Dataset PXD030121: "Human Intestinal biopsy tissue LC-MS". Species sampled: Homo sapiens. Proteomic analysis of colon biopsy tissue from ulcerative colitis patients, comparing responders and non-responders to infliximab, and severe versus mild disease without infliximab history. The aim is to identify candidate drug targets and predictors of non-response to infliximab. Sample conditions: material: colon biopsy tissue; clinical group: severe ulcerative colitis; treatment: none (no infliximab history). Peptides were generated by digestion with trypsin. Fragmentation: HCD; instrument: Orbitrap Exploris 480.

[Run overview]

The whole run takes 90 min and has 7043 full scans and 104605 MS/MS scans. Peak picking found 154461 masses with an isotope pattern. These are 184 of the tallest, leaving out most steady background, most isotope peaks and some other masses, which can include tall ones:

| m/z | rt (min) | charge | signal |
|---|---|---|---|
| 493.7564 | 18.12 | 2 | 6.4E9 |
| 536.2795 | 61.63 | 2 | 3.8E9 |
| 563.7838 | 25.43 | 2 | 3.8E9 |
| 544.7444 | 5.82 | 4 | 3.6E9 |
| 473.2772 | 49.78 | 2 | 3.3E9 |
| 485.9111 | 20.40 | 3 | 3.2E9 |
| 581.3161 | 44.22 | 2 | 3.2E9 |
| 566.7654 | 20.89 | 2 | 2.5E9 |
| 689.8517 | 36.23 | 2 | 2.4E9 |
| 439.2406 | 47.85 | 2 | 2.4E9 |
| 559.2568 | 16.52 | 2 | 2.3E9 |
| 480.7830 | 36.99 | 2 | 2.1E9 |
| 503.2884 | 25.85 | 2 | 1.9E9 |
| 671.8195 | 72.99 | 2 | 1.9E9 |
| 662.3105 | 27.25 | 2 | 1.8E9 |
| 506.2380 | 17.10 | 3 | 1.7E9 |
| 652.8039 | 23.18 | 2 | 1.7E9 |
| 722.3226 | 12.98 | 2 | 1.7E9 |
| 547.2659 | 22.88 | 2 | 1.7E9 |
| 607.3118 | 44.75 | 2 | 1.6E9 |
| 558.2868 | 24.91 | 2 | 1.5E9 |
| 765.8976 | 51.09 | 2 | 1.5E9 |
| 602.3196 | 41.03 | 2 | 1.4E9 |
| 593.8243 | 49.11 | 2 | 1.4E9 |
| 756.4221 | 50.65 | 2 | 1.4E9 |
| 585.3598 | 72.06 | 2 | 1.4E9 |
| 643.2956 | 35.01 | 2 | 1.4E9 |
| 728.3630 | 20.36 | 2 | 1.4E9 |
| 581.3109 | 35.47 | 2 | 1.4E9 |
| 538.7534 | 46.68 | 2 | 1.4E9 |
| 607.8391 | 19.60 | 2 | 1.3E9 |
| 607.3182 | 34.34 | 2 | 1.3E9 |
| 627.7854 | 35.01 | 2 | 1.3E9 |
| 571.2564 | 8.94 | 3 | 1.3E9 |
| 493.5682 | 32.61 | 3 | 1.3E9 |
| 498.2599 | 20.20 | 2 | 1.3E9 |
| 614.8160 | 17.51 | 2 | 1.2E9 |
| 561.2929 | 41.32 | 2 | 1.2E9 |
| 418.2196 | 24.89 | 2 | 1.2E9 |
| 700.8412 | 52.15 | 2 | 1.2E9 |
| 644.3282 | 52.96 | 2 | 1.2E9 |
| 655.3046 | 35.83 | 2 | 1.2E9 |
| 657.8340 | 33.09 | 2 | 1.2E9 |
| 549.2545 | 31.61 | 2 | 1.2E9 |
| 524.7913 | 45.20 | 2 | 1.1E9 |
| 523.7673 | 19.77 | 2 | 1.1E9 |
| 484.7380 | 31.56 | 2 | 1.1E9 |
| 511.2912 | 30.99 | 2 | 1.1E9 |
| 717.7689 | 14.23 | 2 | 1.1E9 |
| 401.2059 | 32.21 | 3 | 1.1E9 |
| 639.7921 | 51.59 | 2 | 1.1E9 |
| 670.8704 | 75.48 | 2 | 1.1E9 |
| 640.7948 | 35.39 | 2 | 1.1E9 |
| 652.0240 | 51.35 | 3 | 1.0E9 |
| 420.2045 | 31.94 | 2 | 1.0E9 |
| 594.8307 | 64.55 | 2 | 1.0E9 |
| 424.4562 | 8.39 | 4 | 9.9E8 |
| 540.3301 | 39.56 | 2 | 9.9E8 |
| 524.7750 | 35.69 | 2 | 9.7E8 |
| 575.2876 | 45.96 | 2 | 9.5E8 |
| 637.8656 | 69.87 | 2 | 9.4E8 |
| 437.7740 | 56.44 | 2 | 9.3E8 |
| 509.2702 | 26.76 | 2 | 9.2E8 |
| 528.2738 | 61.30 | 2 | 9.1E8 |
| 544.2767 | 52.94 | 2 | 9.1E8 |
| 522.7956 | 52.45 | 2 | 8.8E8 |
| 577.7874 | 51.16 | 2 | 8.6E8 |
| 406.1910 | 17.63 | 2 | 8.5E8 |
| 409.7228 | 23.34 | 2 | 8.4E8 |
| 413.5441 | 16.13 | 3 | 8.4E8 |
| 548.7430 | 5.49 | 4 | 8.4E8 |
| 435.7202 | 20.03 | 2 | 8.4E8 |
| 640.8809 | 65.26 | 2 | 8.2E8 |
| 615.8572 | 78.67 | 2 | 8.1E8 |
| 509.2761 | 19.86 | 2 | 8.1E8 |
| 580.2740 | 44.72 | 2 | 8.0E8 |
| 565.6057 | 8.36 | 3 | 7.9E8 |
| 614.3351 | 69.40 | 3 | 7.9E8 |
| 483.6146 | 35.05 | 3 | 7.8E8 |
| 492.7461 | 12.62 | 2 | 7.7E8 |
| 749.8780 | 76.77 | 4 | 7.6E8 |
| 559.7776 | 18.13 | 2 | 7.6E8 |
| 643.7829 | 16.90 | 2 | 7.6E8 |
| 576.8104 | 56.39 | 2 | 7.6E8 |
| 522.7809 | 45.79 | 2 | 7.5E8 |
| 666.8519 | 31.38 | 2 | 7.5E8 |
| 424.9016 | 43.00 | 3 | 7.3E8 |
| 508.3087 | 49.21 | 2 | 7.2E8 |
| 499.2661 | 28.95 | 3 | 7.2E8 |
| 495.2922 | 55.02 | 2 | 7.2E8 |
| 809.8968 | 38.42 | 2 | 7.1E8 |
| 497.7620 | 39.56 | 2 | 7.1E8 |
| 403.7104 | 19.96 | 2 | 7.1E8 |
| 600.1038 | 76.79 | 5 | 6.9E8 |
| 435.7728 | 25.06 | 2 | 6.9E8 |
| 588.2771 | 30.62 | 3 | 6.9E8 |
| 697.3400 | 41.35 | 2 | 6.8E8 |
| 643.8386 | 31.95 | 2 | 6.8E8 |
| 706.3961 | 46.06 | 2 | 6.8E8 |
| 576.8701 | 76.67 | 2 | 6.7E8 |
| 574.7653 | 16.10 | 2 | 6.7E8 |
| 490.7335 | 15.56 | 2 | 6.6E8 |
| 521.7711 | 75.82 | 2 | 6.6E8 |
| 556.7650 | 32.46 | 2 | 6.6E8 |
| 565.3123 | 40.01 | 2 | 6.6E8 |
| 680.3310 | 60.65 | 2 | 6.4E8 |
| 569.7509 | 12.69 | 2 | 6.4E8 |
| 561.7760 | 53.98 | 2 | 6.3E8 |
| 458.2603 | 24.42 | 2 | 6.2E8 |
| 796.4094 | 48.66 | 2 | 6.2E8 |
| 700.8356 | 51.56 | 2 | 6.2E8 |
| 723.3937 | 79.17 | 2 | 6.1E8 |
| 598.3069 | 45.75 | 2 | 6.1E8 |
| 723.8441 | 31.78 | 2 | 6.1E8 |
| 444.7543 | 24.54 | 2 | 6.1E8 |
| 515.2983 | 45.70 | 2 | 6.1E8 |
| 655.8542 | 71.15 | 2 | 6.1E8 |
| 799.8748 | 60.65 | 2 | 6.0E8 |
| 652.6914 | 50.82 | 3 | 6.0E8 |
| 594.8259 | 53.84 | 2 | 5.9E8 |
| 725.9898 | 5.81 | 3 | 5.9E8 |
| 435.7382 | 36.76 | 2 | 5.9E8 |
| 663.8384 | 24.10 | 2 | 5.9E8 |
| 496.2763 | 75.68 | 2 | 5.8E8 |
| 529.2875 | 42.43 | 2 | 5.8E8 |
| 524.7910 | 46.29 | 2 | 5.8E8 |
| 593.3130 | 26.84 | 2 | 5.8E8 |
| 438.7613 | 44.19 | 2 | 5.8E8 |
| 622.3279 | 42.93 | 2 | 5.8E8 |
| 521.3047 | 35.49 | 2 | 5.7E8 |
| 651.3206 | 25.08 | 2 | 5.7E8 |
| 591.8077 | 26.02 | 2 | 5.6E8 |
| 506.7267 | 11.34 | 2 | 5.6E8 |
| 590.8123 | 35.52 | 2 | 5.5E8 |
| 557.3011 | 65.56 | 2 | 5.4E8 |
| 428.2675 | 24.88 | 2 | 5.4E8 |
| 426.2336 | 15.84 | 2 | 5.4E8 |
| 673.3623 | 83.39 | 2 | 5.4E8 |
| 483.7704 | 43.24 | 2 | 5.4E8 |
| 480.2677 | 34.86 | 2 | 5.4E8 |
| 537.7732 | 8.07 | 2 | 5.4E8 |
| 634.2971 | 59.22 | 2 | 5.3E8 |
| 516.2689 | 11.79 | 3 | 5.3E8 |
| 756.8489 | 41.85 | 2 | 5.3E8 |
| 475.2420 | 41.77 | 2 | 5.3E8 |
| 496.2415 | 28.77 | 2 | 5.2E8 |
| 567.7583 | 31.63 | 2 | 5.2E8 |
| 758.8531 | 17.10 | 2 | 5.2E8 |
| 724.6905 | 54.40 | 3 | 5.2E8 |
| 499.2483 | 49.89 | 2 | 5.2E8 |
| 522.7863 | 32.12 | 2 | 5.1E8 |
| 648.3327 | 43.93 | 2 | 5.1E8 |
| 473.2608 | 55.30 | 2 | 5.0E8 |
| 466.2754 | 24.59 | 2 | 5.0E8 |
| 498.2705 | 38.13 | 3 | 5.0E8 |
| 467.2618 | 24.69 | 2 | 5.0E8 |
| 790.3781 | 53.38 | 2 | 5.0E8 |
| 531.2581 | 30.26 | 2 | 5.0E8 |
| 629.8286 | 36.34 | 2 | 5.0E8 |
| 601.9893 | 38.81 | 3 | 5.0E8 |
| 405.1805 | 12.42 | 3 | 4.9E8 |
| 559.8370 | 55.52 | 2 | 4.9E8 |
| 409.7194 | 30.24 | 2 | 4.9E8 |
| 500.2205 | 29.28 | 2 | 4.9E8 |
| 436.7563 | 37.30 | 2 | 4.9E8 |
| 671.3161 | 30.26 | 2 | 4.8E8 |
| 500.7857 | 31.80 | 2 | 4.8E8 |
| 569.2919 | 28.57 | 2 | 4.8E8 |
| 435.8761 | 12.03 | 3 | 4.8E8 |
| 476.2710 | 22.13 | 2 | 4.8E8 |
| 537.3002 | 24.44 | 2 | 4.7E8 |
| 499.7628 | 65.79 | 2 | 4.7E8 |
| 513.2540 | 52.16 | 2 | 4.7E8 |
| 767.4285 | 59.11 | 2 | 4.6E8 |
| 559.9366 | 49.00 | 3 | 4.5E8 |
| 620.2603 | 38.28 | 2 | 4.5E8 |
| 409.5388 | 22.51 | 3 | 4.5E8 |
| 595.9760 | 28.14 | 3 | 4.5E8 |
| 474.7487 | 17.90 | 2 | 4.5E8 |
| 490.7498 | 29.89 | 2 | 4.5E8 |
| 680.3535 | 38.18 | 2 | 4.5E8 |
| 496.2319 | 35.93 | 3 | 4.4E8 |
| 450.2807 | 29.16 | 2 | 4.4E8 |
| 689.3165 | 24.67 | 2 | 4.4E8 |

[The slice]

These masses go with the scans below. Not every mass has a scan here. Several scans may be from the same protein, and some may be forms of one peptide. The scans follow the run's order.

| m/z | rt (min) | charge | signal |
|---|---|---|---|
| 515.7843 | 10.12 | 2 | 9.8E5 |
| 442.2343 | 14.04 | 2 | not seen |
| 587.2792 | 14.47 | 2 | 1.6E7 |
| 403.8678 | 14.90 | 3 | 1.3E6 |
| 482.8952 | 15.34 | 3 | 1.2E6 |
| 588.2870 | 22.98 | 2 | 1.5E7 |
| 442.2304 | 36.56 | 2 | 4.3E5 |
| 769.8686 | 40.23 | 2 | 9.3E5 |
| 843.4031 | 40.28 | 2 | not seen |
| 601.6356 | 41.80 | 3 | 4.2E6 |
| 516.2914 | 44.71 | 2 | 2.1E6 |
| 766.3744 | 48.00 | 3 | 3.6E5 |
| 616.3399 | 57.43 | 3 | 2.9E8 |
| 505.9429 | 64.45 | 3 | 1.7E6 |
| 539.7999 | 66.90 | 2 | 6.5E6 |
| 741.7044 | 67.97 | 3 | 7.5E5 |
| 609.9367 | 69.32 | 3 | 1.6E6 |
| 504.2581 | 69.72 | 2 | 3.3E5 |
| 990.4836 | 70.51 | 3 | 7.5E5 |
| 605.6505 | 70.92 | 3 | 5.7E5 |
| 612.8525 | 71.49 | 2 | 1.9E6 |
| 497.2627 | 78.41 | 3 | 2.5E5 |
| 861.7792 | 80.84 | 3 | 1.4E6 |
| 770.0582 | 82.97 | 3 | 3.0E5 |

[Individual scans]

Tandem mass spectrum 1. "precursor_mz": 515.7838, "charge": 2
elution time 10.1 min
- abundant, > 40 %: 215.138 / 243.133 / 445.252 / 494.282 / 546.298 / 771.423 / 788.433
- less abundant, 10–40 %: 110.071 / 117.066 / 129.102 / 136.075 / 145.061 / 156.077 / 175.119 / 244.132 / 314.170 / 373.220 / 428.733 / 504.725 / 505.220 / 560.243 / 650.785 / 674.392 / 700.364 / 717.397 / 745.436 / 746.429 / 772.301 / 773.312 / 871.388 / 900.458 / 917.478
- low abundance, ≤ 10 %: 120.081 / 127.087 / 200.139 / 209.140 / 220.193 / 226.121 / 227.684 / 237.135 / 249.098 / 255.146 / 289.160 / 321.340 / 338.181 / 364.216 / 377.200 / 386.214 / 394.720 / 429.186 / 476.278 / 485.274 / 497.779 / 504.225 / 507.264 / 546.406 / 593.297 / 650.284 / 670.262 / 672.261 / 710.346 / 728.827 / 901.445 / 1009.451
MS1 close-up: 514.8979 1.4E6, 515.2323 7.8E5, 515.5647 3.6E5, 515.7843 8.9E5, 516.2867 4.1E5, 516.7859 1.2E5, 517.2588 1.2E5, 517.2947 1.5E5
Top hit: LEAK[+43.0058]TGVNR
Estimated probability: 0.90
From: Receptor expression-enhancing protein 5 (REEP5, Q00765)
Fragment annotation:
ion	m/z
y5	546.30
y7	788.43
a2	215.14
b2	243.13
y4	445.25
b3	314.17
y8-NH3	900.46
y6	717.40
y6-NH3	700.36
y1	175.12
y8	917.48
b8++	428.73
y2	289.16
y7++	394.72
y7-NH3++	386.21
b4	485.27
p-NH3++	507.26

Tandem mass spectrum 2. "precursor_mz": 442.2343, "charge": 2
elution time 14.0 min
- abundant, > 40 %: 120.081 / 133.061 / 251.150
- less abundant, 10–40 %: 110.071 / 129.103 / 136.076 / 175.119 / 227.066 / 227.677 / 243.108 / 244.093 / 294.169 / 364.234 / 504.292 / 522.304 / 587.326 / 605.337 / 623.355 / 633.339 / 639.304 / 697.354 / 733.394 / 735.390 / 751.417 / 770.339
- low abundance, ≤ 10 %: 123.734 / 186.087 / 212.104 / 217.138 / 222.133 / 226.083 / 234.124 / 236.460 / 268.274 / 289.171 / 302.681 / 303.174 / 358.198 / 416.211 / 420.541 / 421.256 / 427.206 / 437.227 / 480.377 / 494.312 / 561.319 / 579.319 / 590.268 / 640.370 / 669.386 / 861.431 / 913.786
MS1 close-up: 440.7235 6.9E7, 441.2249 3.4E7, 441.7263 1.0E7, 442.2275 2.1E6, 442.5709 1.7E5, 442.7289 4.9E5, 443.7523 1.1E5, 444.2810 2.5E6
Top hit: LHLGTTQN
Estimated probability: 0.99
From: Vacuolar protein sorting-associated protein 4B (VPS4B, O75351)
Fragment annotation:
ion	m/z
y1	133.06
b2	251.15
b3	364.23
b7	751.42
b6-H2O	605.34
y2-NH3	244.09
b6	623.36
b5	522.30
b5-H2O	504.29
imm(H)	110.07
b7-H2O	733.39
y2-H2O	243.11
b4	421.26
b6-H2O++	303.17
a5	494.31

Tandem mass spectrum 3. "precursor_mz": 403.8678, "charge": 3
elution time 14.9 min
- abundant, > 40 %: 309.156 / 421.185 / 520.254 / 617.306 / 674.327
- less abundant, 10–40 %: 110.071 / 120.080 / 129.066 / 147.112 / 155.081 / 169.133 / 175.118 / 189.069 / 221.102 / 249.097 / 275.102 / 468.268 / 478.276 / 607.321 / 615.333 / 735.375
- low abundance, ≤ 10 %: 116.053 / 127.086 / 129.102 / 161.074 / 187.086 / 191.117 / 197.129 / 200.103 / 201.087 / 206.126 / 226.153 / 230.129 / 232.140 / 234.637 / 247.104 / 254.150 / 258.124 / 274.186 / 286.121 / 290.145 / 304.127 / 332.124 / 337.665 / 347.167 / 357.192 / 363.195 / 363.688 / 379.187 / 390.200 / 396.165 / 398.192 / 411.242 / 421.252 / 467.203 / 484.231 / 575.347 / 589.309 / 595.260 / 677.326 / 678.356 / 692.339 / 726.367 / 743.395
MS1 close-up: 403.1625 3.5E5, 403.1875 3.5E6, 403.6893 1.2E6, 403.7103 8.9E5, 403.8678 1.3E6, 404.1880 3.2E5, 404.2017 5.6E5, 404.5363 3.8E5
Top hit: [-18.0106]-EHFAQFGHVR
Estimated probability: 0.35
From: SRA stem-loop-interacting RNA-binding protein, mitochondrial (SLIRP, Q9GZT3), if the peptide is right
Fragment annotation:
ion	m/z
y1	175.12
b2	249.10
imm(F)	120.08
y4	468.27
a2	221.10
y5	615.33
imm(H)	110.07
y2	274.19
y3	411.24
b3	396.17
b4	467.20
b5	595.26
HFAQ internal	484.23
y6	743.40
y6-NH3++	363.69
p-NH3+++	398.19
y3++	206.13
y6-NH3	726.37
y4++	234.64
FAQ internal	347.17

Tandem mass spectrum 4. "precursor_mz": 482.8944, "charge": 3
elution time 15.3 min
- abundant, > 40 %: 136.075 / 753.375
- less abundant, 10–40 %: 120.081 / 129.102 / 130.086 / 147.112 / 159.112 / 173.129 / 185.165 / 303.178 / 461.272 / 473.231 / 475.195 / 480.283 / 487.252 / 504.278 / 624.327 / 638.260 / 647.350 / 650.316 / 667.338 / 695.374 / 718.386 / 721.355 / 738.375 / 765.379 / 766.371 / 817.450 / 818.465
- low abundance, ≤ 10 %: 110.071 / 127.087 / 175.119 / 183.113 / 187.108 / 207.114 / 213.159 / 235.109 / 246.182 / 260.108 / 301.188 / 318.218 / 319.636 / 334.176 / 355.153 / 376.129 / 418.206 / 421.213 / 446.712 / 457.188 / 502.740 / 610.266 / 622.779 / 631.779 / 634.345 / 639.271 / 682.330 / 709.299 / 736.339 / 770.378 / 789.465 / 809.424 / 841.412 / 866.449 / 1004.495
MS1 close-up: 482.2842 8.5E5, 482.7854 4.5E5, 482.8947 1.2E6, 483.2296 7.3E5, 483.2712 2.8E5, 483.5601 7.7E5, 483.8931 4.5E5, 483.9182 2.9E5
Top hit: VC[+57.0215]SQYAAYGEK[+43.0058]K
Estimated probability: 0.90
From: Vitamin D-binding protein (GC, P02774)
Fragment annotation:
ion	m/z
imm(Y)	136.08
b5	638.26
y1-H2O	129.10
y1	147.11
y4	504.28
y5	667.34
b4	475.20
y6	738.38
y5-NH3	650.32
y6-NH3	721.36
y4-NH3	487.25
y1-NH3	130.09
b2	260.11
y5++	334.18
y7	809.42
C[+57.0215]SQ internal	376.13
y2	318.22
a5	610.27
y2-NH3	301.19
b4-H2O	457.19
b6	709.30

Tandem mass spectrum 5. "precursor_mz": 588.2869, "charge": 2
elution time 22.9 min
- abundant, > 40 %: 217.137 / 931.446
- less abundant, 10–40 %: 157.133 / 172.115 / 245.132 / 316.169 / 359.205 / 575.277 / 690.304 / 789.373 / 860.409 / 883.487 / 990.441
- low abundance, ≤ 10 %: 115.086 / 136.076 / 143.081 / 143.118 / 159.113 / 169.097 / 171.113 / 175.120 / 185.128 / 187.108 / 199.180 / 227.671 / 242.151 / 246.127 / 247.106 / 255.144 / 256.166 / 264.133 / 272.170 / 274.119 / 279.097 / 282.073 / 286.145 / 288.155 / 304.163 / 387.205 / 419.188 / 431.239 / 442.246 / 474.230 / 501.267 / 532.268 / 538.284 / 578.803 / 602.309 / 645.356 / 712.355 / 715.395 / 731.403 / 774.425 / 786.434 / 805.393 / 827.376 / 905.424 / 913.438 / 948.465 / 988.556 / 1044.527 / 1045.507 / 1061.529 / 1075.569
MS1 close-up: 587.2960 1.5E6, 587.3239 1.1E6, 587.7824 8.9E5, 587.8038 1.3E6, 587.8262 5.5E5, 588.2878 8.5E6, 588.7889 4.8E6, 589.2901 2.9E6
Top hit: MIAAVDTDSPR
Estimated probability: 0.99
From: Apoptosis regulator BAX (BAX, Q07812)
Fragment annotation:
ion	m/z
y9	931.45
a2	217.14
y6	690.30
y8	860.41
y7	789.37
b2	245.13
b3	316.17
y5	575.28
y3	359.21
IA-CO internal	157.13
b4	387.21
y10	1044.53
IA internal	185.13
y4	474.23
IAA internal	256.17
y9-H2O	913.44
AV internal	171.11
AV-CO internal	143.12
AA internal	143.08
AAV internal	242.15
y2-NH3	255.14
y1	175.12
AA-CO internal	115.09
y2	272.17

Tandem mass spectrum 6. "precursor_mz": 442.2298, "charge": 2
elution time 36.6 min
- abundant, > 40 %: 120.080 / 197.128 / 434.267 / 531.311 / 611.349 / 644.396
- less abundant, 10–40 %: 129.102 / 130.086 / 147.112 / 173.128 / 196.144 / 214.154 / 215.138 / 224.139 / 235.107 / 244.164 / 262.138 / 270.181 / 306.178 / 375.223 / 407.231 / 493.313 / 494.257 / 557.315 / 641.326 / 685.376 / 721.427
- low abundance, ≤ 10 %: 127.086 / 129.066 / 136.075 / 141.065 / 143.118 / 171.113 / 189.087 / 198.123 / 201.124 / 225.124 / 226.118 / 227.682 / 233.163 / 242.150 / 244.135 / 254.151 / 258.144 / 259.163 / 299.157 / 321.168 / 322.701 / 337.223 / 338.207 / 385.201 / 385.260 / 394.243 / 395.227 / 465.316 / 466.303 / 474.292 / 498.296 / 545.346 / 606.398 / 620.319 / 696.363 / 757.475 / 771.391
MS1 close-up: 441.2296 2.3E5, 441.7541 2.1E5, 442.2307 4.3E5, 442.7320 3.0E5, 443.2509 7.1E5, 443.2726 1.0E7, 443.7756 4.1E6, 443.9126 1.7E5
Top hit: ELFSYPK
Estimated probability: 0.98
From: Protein mono-ADP-ribosyltransferase PARP4 (PARP4, Q9UKK3)
Fragment annotation:
ion	m/z
imm(F)	120.08
y1	147.11
y2	244.16
y5	641.33
y1-H2O	129.10
y4	494.26
a2	215.14
y3	407.23
y1-NH3	130.09
b2-H2O	225.12
imm(Y)	136.08
y5++	321.17

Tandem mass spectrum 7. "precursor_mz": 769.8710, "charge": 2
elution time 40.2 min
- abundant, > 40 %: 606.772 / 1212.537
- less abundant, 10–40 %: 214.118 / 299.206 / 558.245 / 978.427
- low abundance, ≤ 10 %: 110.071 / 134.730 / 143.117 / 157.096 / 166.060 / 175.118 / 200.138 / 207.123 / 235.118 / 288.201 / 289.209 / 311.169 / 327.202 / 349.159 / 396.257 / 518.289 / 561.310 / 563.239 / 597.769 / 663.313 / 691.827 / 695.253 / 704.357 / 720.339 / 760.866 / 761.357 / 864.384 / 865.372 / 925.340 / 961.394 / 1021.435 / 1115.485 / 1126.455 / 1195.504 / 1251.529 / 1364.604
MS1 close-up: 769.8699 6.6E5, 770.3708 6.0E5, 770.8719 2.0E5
Top hit: VGGIPHNC[+57.0215]GETELR
Estimated probability: 0.99
From: DAZ-associated protein 1 (DAZAP1, Q96EP5)
Fragment annotation:
ion	m/z
y10++	606.77
y10	1212.54
a4	299.21
y8	978.43
b3	214.12
y9++	558.25
PH internal	235.12
y9	1115.49
y2	288.20
y7	864.38
p-NH3++	761.36
y10-H2O++	597.77
y13++	720.34
y1	175.12
b4	327.20
y6	704.36
y4	518.29
b12	1251.53
y10-NH3	1195.50
y12++	691.83
PHN internal	349.16
b6	561.31
y11++	663.31
PH-CO internal	207.12
imm(H)	110.07
b13	1364.60
PHNC[+57.0215]GE internal	695.25
p-H2O++	760.87
y8-NH3	961.39
b10	1021.44
b2	157.10

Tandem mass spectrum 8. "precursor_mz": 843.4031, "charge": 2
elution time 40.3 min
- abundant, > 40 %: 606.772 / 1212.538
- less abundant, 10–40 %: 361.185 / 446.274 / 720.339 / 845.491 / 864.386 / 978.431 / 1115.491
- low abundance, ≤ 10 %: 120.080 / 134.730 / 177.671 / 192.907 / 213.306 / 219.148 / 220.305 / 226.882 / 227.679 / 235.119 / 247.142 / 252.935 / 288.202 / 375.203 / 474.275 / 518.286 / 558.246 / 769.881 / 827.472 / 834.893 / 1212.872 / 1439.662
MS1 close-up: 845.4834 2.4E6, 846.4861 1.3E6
Relative to scan 7, this peptide measures about 147.06 Da heavier. Recurring here: scan 7's y4, y7, y8, y9, y9++, y10, y10++ and y13++. Moved by the same mass: that scan's b3 to 361.19 (b4 here), b4 to 474.28 (b5 here).
Top hit: FVGGIPHNC[+57.0215]GETELR
Estimated probability: 0.99
From: DAZ-associated protein 1 (DAZAP1, Q96EP5)
Fragment annotation:
ion	m/z
y10	1212.54
y10++	606.77
b4	361.19
a5	446.27
y8	978.43
y13++	720.34
y9	1115.49
y7	864.39
y9++	558.25
y13	1439.66
a2	219.15
b2	247.14
y2	288.20
y4	518.29
PH internal	235.12
y14++	769.88
b5	474.28
imm(F)	120.08
p-NH3++	834.89

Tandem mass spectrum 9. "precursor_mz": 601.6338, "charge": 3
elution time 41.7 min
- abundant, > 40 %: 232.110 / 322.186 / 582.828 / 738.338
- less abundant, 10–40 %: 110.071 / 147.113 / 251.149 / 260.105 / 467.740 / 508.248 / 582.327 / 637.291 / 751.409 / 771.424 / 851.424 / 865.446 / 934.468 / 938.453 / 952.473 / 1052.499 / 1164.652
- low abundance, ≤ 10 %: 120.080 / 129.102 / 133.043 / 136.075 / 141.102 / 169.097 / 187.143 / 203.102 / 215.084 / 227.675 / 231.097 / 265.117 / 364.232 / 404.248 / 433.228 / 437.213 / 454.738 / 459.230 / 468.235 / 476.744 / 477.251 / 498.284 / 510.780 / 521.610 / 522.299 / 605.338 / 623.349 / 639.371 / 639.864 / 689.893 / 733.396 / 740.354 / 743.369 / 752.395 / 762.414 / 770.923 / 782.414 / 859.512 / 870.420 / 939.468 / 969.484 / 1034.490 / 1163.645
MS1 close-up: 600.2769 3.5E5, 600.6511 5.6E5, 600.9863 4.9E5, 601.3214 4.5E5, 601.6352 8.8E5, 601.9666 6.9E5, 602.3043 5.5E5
Against scan 2, the neutral mass is about 919.43 Da heavier. The peaks in common include scan 2's b2, b3, b5, b6 and b7. Shifted by that mass: scan 2's y1 to 1052.50 (y9 here).
Top hit: LHLGTTQNSLTEADFR
Estimated probability: 0.90
From: Vacuolar protein sorting-associated protein 4B (VPS4B, O75351)
Fragment annotation:
ion	m/z
y6	738.34
y2	322.19
y5	637.29
y7	851.42
b2	251.15
b9-H2O++	467.74
y4	508.25
b7	751.41
b9-H2O	934.47
y8	938.45
b9	952.47
b8	865.45
y9	1052.50
imm(H)	110.07
b9-NH3++	468.24
b3	364.23
y3	437.21
b9++	476.74
b6-H2O	605.34
b8++	433.23
b7-H2O	733.40
b6	623.35
imm(F)	120.08
y9-H2O	1034.49
b5	522.30
TE internal	231.10
TT internal	203.10

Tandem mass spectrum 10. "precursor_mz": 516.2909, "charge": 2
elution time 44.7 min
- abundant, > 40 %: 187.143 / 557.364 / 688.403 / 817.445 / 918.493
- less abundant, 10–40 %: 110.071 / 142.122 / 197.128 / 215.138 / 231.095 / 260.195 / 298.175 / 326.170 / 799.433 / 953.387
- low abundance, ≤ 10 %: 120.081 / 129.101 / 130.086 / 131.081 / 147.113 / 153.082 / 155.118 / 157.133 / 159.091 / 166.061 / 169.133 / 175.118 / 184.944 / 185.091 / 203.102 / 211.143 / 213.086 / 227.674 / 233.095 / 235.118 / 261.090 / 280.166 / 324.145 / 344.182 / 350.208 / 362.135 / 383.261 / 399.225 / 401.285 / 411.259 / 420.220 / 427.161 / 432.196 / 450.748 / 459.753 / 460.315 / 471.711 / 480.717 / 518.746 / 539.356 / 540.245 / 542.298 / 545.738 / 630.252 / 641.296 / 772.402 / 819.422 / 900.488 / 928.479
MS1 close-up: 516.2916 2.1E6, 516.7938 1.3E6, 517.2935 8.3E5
Top hit: ITEMPSIIK
Estimated probability: 0.99
From: DnaJ homolog subfamily C member 13 (DNAJC13, O75165)
Fragment annotation:
ion	m/z
y8	918.49
y7	817.45
y5	557.36
a2	187.14
y6	688.40
b2	215.14
b2-H2O	197.13
b3-H2O	326.17
y7-H2O	799.43
TE internal	231.10
PSI internal	298.18
y2	260.20
PSII internal	411.26
y1	147.11
b3	344.18
TE-CO internal	203.10
y8-H2O	900.49
PS internal	185.09
PSI-H2O internal	280.17
y1-H2O	129.10
b6-H2O	641.30
TE-H2O internal	213.09
y4	460.32
y8++	459.75
y1-NH3	130.09
EM-CO internal	233.10
y5-H2O	539.36
y8-H2O++	450.75
TEM internal	362.14
EM internal	261.09

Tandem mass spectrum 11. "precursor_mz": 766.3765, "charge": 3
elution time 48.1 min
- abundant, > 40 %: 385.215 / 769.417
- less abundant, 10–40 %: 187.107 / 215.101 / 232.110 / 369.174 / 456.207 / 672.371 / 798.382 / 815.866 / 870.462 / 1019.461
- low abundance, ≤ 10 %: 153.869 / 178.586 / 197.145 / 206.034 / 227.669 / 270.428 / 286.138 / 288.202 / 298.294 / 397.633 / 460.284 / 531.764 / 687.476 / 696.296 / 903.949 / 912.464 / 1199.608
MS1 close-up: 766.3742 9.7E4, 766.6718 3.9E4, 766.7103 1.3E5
Top hit: DVATSPISPTENNTTPPDALTR
Estimated probability: 0.90
From: Serine/threonine-protein kinase PAK 1 (PAK1, Q13153)
Fragment annotation:
ion	m/z
y7	769.42
y7++	385.22
b5-H2O	456.21
b2	215.10
y8	870.46
a2	187.11
y6	672.37
b4-H2O	369.17
y15-H2O++	798.38
b3	286.14
y4	460.28
y17-NH3++	903.95
y17++	912.46
y11	1199.61

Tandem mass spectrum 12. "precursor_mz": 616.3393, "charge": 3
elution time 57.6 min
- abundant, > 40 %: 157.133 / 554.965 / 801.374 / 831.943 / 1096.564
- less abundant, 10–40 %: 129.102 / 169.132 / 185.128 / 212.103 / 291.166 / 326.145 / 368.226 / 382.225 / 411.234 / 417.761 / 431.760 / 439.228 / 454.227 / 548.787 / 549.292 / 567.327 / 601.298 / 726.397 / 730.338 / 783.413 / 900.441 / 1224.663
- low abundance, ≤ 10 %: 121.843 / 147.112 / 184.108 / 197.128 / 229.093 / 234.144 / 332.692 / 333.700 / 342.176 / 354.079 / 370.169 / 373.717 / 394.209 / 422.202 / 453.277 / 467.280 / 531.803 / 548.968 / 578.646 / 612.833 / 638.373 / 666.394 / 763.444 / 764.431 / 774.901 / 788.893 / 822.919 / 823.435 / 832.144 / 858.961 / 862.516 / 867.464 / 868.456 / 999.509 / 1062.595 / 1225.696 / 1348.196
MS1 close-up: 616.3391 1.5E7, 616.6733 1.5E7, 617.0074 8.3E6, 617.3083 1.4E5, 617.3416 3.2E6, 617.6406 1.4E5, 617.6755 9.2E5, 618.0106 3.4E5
Top hit: unidentified

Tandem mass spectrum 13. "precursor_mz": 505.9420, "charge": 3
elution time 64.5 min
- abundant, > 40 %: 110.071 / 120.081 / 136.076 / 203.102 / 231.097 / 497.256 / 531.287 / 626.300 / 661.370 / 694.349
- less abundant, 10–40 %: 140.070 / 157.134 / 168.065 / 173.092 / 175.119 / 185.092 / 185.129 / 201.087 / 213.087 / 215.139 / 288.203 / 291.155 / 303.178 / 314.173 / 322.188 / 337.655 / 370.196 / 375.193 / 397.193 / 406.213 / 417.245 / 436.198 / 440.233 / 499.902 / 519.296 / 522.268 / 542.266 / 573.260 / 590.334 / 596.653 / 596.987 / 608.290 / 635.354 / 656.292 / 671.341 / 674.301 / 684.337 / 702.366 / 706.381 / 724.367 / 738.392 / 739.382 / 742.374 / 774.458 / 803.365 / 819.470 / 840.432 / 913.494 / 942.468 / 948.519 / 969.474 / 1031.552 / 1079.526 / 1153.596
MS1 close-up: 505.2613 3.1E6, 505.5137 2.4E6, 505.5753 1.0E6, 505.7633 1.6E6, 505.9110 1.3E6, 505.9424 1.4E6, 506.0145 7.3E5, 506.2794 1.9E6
Top hit: VGQLSEGAIAAIMQK
Estimated probability: 0.90
From: Replication protein A 70 kDa DNA-binding subunit (RPA1, P27694)
Fragment annotation:
ion	m/z
y6	661.37
y5	590.33
b8	742.37
y4	519.30
y3	406.21
y10	1031.55
y7	774.46
b8-H2O	724.37
b7	671.34

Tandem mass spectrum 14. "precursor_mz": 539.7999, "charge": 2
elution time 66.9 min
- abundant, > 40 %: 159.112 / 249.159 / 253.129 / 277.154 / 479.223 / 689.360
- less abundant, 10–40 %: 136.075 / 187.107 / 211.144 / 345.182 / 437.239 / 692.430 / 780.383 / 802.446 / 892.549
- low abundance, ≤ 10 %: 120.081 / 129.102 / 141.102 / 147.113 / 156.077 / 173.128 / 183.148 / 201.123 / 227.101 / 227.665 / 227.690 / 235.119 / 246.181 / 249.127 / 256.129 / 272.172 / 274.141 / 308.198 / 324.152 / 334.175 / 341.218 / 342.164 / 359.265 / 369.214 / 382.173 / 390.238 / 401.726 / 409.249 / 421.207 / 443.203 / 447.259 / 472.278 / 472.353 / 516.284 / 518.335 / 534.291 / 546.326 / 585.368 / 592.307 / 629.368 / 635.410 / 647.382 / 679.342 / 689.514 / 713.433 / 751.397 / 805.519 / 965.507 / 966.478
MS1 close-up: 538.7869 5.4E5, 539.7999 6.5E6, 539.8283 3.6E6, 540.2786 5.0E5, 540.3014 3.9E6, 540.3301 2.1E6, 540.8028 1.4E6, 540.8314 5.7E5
Top hit: IYIPLPEPH
Estimated probability: 0.99
From: Vacuolar protein sorting-associated protein 4B (VPS4B, O75351)
Fragment annotation:
ion	m/z
b2	277.15
y6	689.36
y4	479.22
a2	249.16
y2	253.13
imm(Y)	136.08
y6++	345.18
y7	802.45
IP internal	211.14
PLPE internal	437.24
IP-CO internal	183.15
y5	592.31
y2-H2O	235.12
PE internal	227.10
b3	390.24
PLPEP internal	534.29
y7++	401.73
y1	156.08
y3	382.17
PEP internal	324.15
y8	965.51
PLP internal	308.20

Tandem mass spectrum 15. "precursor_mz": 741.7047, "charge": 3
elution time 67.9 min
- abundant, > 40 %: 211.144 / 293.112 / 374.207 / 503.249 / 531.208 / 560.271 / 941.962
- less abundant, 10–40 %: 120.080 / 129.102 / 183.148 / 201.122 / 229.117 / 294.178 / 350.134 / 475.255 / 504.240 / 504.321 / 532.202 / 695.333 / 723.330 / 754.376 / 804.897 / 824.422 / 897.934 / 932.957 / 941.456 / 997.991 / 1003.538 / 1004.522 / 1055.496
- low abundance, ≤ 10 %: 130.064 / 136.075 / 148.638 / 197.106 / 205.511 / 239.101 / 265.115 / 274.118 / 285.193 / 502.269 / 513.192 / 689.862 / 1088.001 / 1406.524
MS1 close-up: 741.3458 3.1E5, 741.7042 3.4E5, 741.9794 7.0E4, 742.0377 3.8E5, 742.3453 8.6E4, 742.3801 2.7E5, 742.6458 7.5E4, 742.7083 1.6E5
Top hit: LDLSWTESC[+57.0215]KPTATEPLFK
Estimated probability: 0.99
From: Protein mono-ADP-ribosyltransferase PARP4 (PARP4, Q9UKK3)
Fragment annotation:
ion	m/z
y16++ 13C	941.96
y16++	941.46
y14++	804.90
y9	1003.54
y15++	897.93
y17++	997.99
b2	229.12
y4	504.32
a2	201.12
y1-H2O	129.10
imm(F)	120.08
y16-NH3++	932.96
y13++	754.38
y2	294.18
y18++	1055.50
y12++	689.86
y9++	502.27

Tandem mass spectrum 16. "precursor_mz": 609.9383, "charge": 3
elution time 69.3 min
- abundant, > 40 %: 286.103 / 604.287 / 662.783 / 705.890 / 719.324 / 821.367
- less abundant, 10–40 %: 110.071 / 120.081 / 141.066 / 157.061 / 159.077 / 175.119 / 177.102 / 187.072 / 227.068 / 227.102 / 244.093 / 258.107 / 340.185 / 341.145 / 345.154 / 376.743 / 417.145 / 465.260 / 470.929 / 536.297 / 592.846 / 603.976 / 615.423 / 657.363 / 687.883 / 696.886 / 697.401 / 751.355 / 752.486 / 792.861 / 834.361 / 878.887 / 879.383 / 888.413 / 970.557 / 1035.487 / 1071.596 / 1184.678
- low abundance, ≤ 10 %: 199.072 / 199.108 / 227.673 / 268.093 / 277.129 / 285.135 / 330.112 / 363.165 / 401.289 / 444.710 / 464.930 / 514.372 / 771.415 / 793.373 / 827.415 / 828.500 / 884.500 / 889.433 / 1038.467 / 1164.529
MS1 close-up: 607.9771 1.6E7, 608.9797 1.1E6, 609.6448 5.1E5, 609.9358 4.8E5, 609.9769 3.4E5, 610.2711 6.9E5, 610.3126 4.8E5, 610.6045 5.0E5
Top hit: ADGFLC[+57.0215]EFHFPATC[+57.0215]R
Estimated probability: 0.99
From: Thrombomodulin (THBD, P07204)
Fragment annotation:
ion	m/z
y5	604.29
y11++	719.32
y10++	662.78
y13++	821.37
y6	751.36
imm(F)	120.08
b2	187.07
y7	888.41
imm(H)	110.07
b3	244.09
y1	175.12
a2	159.08
y14++ 13C	879.38
y8	1035.49
y12++	792.86
y14++	878.89
y7++	444.71
y9	1164.53
FH internal	285.14

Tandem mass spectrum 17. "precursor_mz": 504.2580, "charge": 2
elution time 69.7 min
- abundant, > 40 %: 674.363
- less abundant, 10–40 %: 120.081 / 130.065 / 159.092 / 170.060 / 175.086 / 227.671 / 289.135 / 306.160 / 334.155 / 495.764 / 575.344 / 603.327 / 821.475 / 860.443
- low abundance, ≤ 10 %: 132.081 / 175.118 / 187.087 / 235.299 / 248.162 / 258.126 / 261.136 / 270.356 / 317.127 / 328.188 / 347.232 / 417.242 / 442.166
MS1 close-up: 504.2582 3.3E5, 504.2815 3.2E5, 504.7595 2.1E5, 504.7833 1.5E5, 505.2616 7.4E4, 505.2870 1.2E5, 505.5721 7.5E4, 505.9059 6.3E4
Top hit: FWAWLER
Estimated probability: 0.99
From: Transmembrane channel-like protein 8 (TMC8, Q8IU68)
Fragment annotation:
ion	m/z
y5	674.36
a2	306.16
imm(W)	159.09
imm(F)	120.08
y4	603.33
b2	334.16
y6	860.44
y3	417.24
y1	175.12
WA internal	258.13

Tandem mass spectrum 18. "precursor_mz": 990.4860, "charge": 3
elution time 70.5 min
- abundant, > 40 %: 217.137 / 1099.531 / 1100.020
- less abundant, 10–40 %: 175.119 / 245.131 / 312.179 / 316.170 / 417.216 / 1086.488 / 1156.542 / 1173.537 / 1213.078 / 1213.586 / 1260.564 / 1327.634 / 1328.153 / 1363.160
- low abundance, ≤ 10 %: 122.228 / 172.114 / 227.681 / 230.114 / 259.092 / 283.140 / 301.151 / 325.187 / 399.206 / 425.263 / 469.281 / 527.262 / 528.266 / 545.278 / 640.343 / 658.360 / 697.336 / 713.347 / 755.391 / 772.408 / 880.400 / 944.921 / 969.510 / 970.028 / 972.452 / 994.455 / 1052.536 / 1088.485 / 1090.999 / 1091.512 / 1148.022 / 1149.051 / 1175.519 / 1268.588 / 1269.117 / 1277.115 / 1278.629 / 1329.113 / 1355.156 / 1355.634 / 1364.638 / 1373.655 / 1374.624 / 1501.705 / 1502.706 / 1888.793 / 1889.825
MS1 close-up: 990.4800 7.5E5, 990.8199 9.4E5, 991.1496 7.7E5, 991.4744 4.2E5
Top hit: MLATQLNPLVEEEQLSSNC[+57.0215]VC[+57.0215]QIHR
Estimated probability: 0.90
From: Replication protein A 70 kDa DNA-binding subunit (RPA1, P27694)
Fragment annotation:
ion	m/z
y18++	1099.53
a2	217.14
y19++	1156.54
b2	245.13
y20++ 13C	1213.59
y10	1260.56
b3	316.17
y1	175.12
y2	312.18
y20++	1213.08
b4	417.22
y23++	1363.16
y22++	1327.63
y8	1086.49
y9	1173.54
y11	1373.66
y5	713.35
TQ internal	230.11
y7	972.45
y21++	1277.12
y15++	944.92
b6	658.36
ATQ internal	301.15
y21-NH3++	1268.59
y19-NH3++	1148.02
y11-H2O	1355.63
ATQ-H2O internal	283.14
b7	772.41
y12 13C	1502.71
b5	545.28
b4-H2O	399.21
y12	1501.71
b6-H2O	640.34
b5-H2O	527.26
y3	425.26
y16++	994.46
y18-NH3++	1091.00
LNP internal	325.19
y14++	880.40
EE internal	259.09

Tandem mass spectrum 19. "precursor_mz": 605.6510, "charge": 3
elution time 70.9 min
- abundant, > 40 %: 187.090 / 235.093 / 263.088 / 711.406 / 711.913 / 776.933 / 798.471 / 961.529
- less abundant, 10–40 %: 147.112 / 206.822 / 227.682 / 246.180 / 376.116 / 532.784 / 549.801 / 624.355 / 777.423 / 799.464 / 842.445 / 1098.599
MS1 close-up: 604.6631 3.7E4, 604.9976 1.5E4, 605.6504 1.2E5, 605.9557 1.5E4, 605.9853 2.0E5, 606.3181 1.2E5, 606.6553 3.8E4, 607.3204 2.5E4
Top hit: MMMPIIHYPNEVIVK
Estimated probability: 0.99
From: NAD(P)H oxidoreductase RTN4IP1, mitochondrial (RTN4IP1, Q8WWV3)
Fragment annotation:
ion	m/z
y12++ 13C	711.91
b2	263.09
a2	235.09
y12++	711.41
y7	798.47
y8	961.53
y13++	776.93
y9	1098.60
y2	246.18
b3-H2O	376.12
y1	147.11
y14++	842.45
y9++	549.80

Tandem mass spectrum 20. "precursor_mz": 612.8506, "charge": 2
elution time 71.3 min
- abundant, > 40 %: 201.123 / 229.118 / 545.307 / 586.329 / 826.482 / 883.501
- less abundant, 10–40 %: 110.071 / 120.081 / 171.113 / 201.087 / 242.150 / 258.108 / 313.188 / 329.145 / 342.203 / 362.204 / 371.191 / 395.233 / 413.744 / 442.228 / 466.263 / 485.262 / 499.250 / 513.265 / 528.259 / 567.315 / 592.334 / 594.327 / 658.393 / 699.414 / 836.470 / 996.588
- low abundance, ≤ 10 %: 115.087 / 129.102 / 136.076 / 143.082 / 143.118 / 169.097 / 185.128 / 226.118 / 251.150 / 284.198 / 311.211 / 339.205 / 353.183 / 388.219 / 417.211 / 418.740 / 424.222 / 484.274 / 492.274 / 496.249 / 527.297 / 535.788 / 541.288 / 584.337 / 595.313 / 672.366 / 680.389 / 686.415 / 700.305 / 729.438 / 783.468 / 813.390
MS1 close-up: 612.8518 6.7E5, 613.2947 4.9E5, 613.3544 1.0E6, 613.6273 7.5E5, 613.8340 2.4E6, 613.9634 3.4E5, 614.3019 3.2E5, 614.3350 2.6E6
Top hit: DLIGPALPPGFK
Estimated probability: 0.99
From: GPALPP motifs-containing protein 1 (GPALPP1, Q8IXQ4)
Fragment annotation:
ion	m/z
y5	545.31
y9	883.50
b2	229.12
a2	201.12
y8	826.48
y8++	413.74
IG internal	171.11
b6	567.32
y6	658.39
b3	342.20
y10	996.59
imm(F)	120.08
GPA internal	226.12
IG-CO internal	143.12
IGPA internal	339.21
AL internal	185.13
y1-H2O	129.10
LIG internal	284.20
PA internal	169.10

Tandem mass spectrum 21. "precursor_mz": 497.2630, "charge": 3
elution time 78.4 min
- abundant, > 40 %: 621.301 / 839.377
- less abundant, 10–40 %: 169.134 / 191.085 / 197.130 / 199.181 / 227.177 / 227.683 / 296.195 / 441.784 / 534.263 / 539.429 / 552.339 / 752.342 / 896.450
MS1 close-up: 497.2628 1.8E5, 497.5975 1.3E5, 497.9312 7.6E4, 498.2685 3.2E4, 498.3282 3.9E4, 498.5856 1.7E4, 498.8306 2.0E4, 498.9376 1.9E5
Top hit: LLEPVVSMSDMLR
Estimated probability: 0.99
From: Vacuolar protein sorting-associated protein 4B (VPS4B, O75351)
Fragment annotation:
ion	m/z
y5	621.30
y7	839.38
a2	199.18
y6	752.34
PV-CO internal	169.13
b5	552.34
PV internal	197.13
y4	534.26
b2	227.18
PVV internal	296.20

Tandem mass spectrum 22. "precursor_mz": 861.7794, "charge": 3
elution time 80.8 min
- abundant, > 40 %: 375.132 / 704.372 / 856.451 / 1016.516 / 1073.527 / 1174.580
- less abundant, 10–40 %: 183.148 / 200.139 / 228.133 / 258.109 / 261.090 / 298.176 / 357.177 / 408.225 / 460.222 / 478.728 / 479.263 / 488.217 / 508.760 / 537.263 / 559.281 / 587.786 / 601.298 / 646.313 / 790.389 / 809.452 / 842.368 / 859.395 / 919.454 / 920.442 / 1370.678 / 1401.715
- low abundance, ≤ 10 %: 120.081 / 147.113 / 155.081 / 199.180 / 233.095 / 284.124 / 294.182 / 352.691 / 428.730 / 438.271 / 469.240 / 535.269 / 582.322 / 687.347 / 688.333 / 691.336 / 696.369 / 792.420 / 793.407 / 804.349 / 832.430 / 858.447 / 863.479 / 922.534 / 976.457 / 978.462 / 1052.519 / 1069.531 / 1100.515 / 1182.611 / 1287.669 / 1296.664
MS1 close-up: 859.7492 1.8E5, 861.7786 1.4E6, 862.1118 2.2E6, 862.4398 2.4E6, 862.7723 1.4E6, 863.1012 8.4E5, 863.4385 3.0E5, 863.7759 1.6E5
Top hit: MENILSGNPLLNLTGPSQPQANFK
Estimated probability: 0.99
From: Spliceosome-associated protein CWC15 homolog (CWC15, Q9P013)
Fragment annotation:
ion	m/z
y10	1073.53
y6	704.37
y11	1174.58
y9	1016.52
b3	375.13
b4	488.22
ENI internal	357.18
b8	859.40
y10++	537.26
a4	460.22
y9++	508.76
NI internal	228.13
y13	1401.72
b5	601.30
b2	261.09
NI-CO internal	200.14
y4	479.26
y11++	587.79
b8-NH3	842.37
y8	919.45
y3	408.23
b10	1069.53
b12	1296.66
b6	688.33
NPLL internal	438.27
y6-NH3	687.35
y7	832.43
y2	294.18
b10-NH3	1052.52
y12	1287.67
y1	147.11
y6++	352.69
a2	233.10
GP internal	155.08
imm(F)	120.08
b11	1182.61

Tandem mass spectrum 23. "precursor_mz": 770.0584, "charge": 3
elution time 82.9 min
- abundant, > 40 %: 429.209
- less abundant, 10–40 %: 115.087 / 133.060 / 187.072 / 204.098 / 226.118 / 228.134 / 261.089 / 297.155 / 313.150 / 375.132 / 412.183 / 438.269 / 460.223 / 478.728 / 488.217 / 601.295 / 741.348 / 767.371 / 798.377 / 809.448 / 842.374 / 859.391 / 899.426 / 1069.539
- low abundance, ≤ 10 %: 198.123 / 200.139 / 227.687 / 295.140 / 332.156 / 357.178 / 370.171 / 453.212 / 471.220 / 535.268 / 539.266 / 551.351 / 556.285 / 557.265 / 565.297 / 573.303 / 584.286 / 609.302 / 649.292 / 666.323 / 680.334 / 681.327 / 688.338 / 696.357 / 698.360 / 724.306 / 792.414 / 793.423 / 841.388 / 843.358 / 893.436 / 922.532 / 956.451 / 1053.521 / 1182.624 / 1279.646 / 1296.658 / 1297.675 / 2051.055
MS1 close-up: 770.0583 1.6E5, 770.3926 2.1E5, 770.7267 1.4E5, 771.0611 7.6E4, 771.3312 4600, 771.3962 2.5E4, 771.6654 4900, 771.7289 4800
Against scan 22, this peptide measures about 275.16 Da lighter. The peaks in common include scan 22's b3, b4, b5, b6, b8, b10, b11 and b12. Moved by the same mass: scan 22's y3 to 133.06 (y1 here), y4 to 204.10 (y2 here), y6 to 429.21 (y4 here), y7 to 557.27 (y5 here), y9 to 741.35 (y7 here).
Top hit: MENILSGNPLLNLTGPSQPQAN
Estimated probability: 0.99
From: Spliceosome-associated protein CWC15 homolog (CWC15, Q9P013)
Fragment annotation:
ion	m/z
y4	429.21
QP internal	226.12
b3	375.13
b8	859.39
b4	488.22
y1	133.06
y8	798.38
PQA internal	297.16
y2	204.10
y4-NH3	412.18
a4	460.22
y9	899.43
y7	741.35
b5	601.30
b10	1069.54
b2	261.09
NI internal	228.13
b8-NH3	842.37
NPLL internal	438.27
y2-NH3	187.07
PSQ internal	313.15
NI-CO internal	200.14
a5	573.30
GPSQ internal	370.17
b11	1182.62
PSQPQA internal	609.30
b6	688.34
QP-CO internal	198.12
b5-NH3	584.29
y3	332.16
b12-NH3	1279.65
PSQ-H2O internal	295.14
PLLNL internal	551.35
b12	1296.66
ENI internal	357.18
b8-H2O	841.39
b9	956.45
y5	557.27

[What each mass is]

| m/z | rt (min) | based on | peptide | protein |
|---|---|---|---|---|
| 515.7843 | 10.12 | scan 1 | LEAK[+43.0058]TGVNR | REEP5 |
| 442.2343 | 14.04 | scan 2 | LHLGTTQN | VPS4B |
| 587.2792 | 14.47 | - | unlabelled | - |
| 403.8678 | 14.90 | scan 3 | [-18.0106]-EHFAQFGHVR (only a guess) | SLIRP, if the peptide is right |
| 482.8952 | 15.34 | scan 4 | VC[+57.0215]SQYAAYGEK[+43.0058]K | GC |
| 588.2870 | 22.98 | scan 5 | MIAAVDTDSPR | BAX |
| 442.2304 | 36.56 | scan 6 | ELFSYPK | PARP4 |
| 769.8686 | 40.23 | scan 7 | VGGIPHNC[+57.0215]GETELR | DAZAP1 |
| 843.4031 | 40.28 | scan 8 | FVGGIPHNC[+57.0215]GETELR | DAZAP1 |
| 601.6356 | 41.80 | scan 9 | LHLGTTQNSLTEADFR | VPS4B |
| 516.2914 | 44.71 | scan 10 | ITEMPSIIK | DNAJC13 |
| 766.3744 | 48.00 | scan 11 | DVATSPISPTENNTTPPDALTR | PAK1 |
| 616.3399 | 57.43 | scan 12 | unlabelled | - |
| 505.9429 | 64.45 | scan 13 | VGQLSEGAIAAIMQK | RPA1 |
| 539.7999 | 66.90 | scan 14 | IYIPLPEPH | VPS4B |
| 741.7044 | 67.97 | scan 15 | LDLSWTESC[+57.0215]KPTATEPLFK | PARP4 |
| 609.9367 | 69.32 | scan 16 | ADGFLC[+57.0215]EFHFPATC[+57.0215]R | THBD |
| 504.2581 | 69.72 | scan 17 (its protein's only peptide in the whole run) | FWAWLER | TMC8 (rests on one peptide) |
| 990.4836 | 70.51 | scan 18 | MLATQLNPLVEEEQLSSNC[+57.0215]VC[+57.0215]QIHR | RPA1 |
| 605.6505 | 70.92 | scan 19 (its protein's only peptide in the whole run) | MMMPIIHYPNEVIVK | RTN4IP1 (rests on one peptide) |
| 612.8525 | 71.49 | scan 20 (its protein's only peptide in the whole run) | DLIGPALPPGFK | GPALPP1 (rests on one peptide) |
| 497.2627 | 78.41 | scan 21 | LLEPVVSMSDMLR | VPS4B |
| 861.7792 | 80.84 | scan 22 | MENILSGNPLLNLTGPSQPQANFK | CWC15 |
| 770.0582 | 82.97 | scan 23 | MENILSGNPLLNLTGPSQPQAN | CWC15 |

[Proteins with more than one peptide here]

- Scans 2, 9, 14 and 21: 4 peptides of Vacuolar protein sorting-associated protein 4B (VPS4B, O75351). These scans cover residues 296-304, 312-327 and 404-416 of its 444 residues.
- Scans 6 and 15: 2 peptides of Protein mono-ADP-ribosyltransferase PARP4 (PARP4, Q9UKK3). These scans cover residues 923-929 and 1285-1303 of its 1724 residues.
- Scans 7 and 8: 2 peptides of DAZ-associated protein 1 (DAZAP1, Q96EP5). These scans cover residues 116-130 of its 407 residues.
- Scans 13 and 18: 2 peptides of Replication protein A 70 kDa DNA-binding subunit (RPA1, P27694). These scans cover residues 2-16 and 57-81 of its 616 residues.
- Scans 22 and 23: 2 peptides of Spliceosome-associated protein CWC15 homolog (CWC15, Q9P013). These scans cover residues 160-183 of its 229 residues.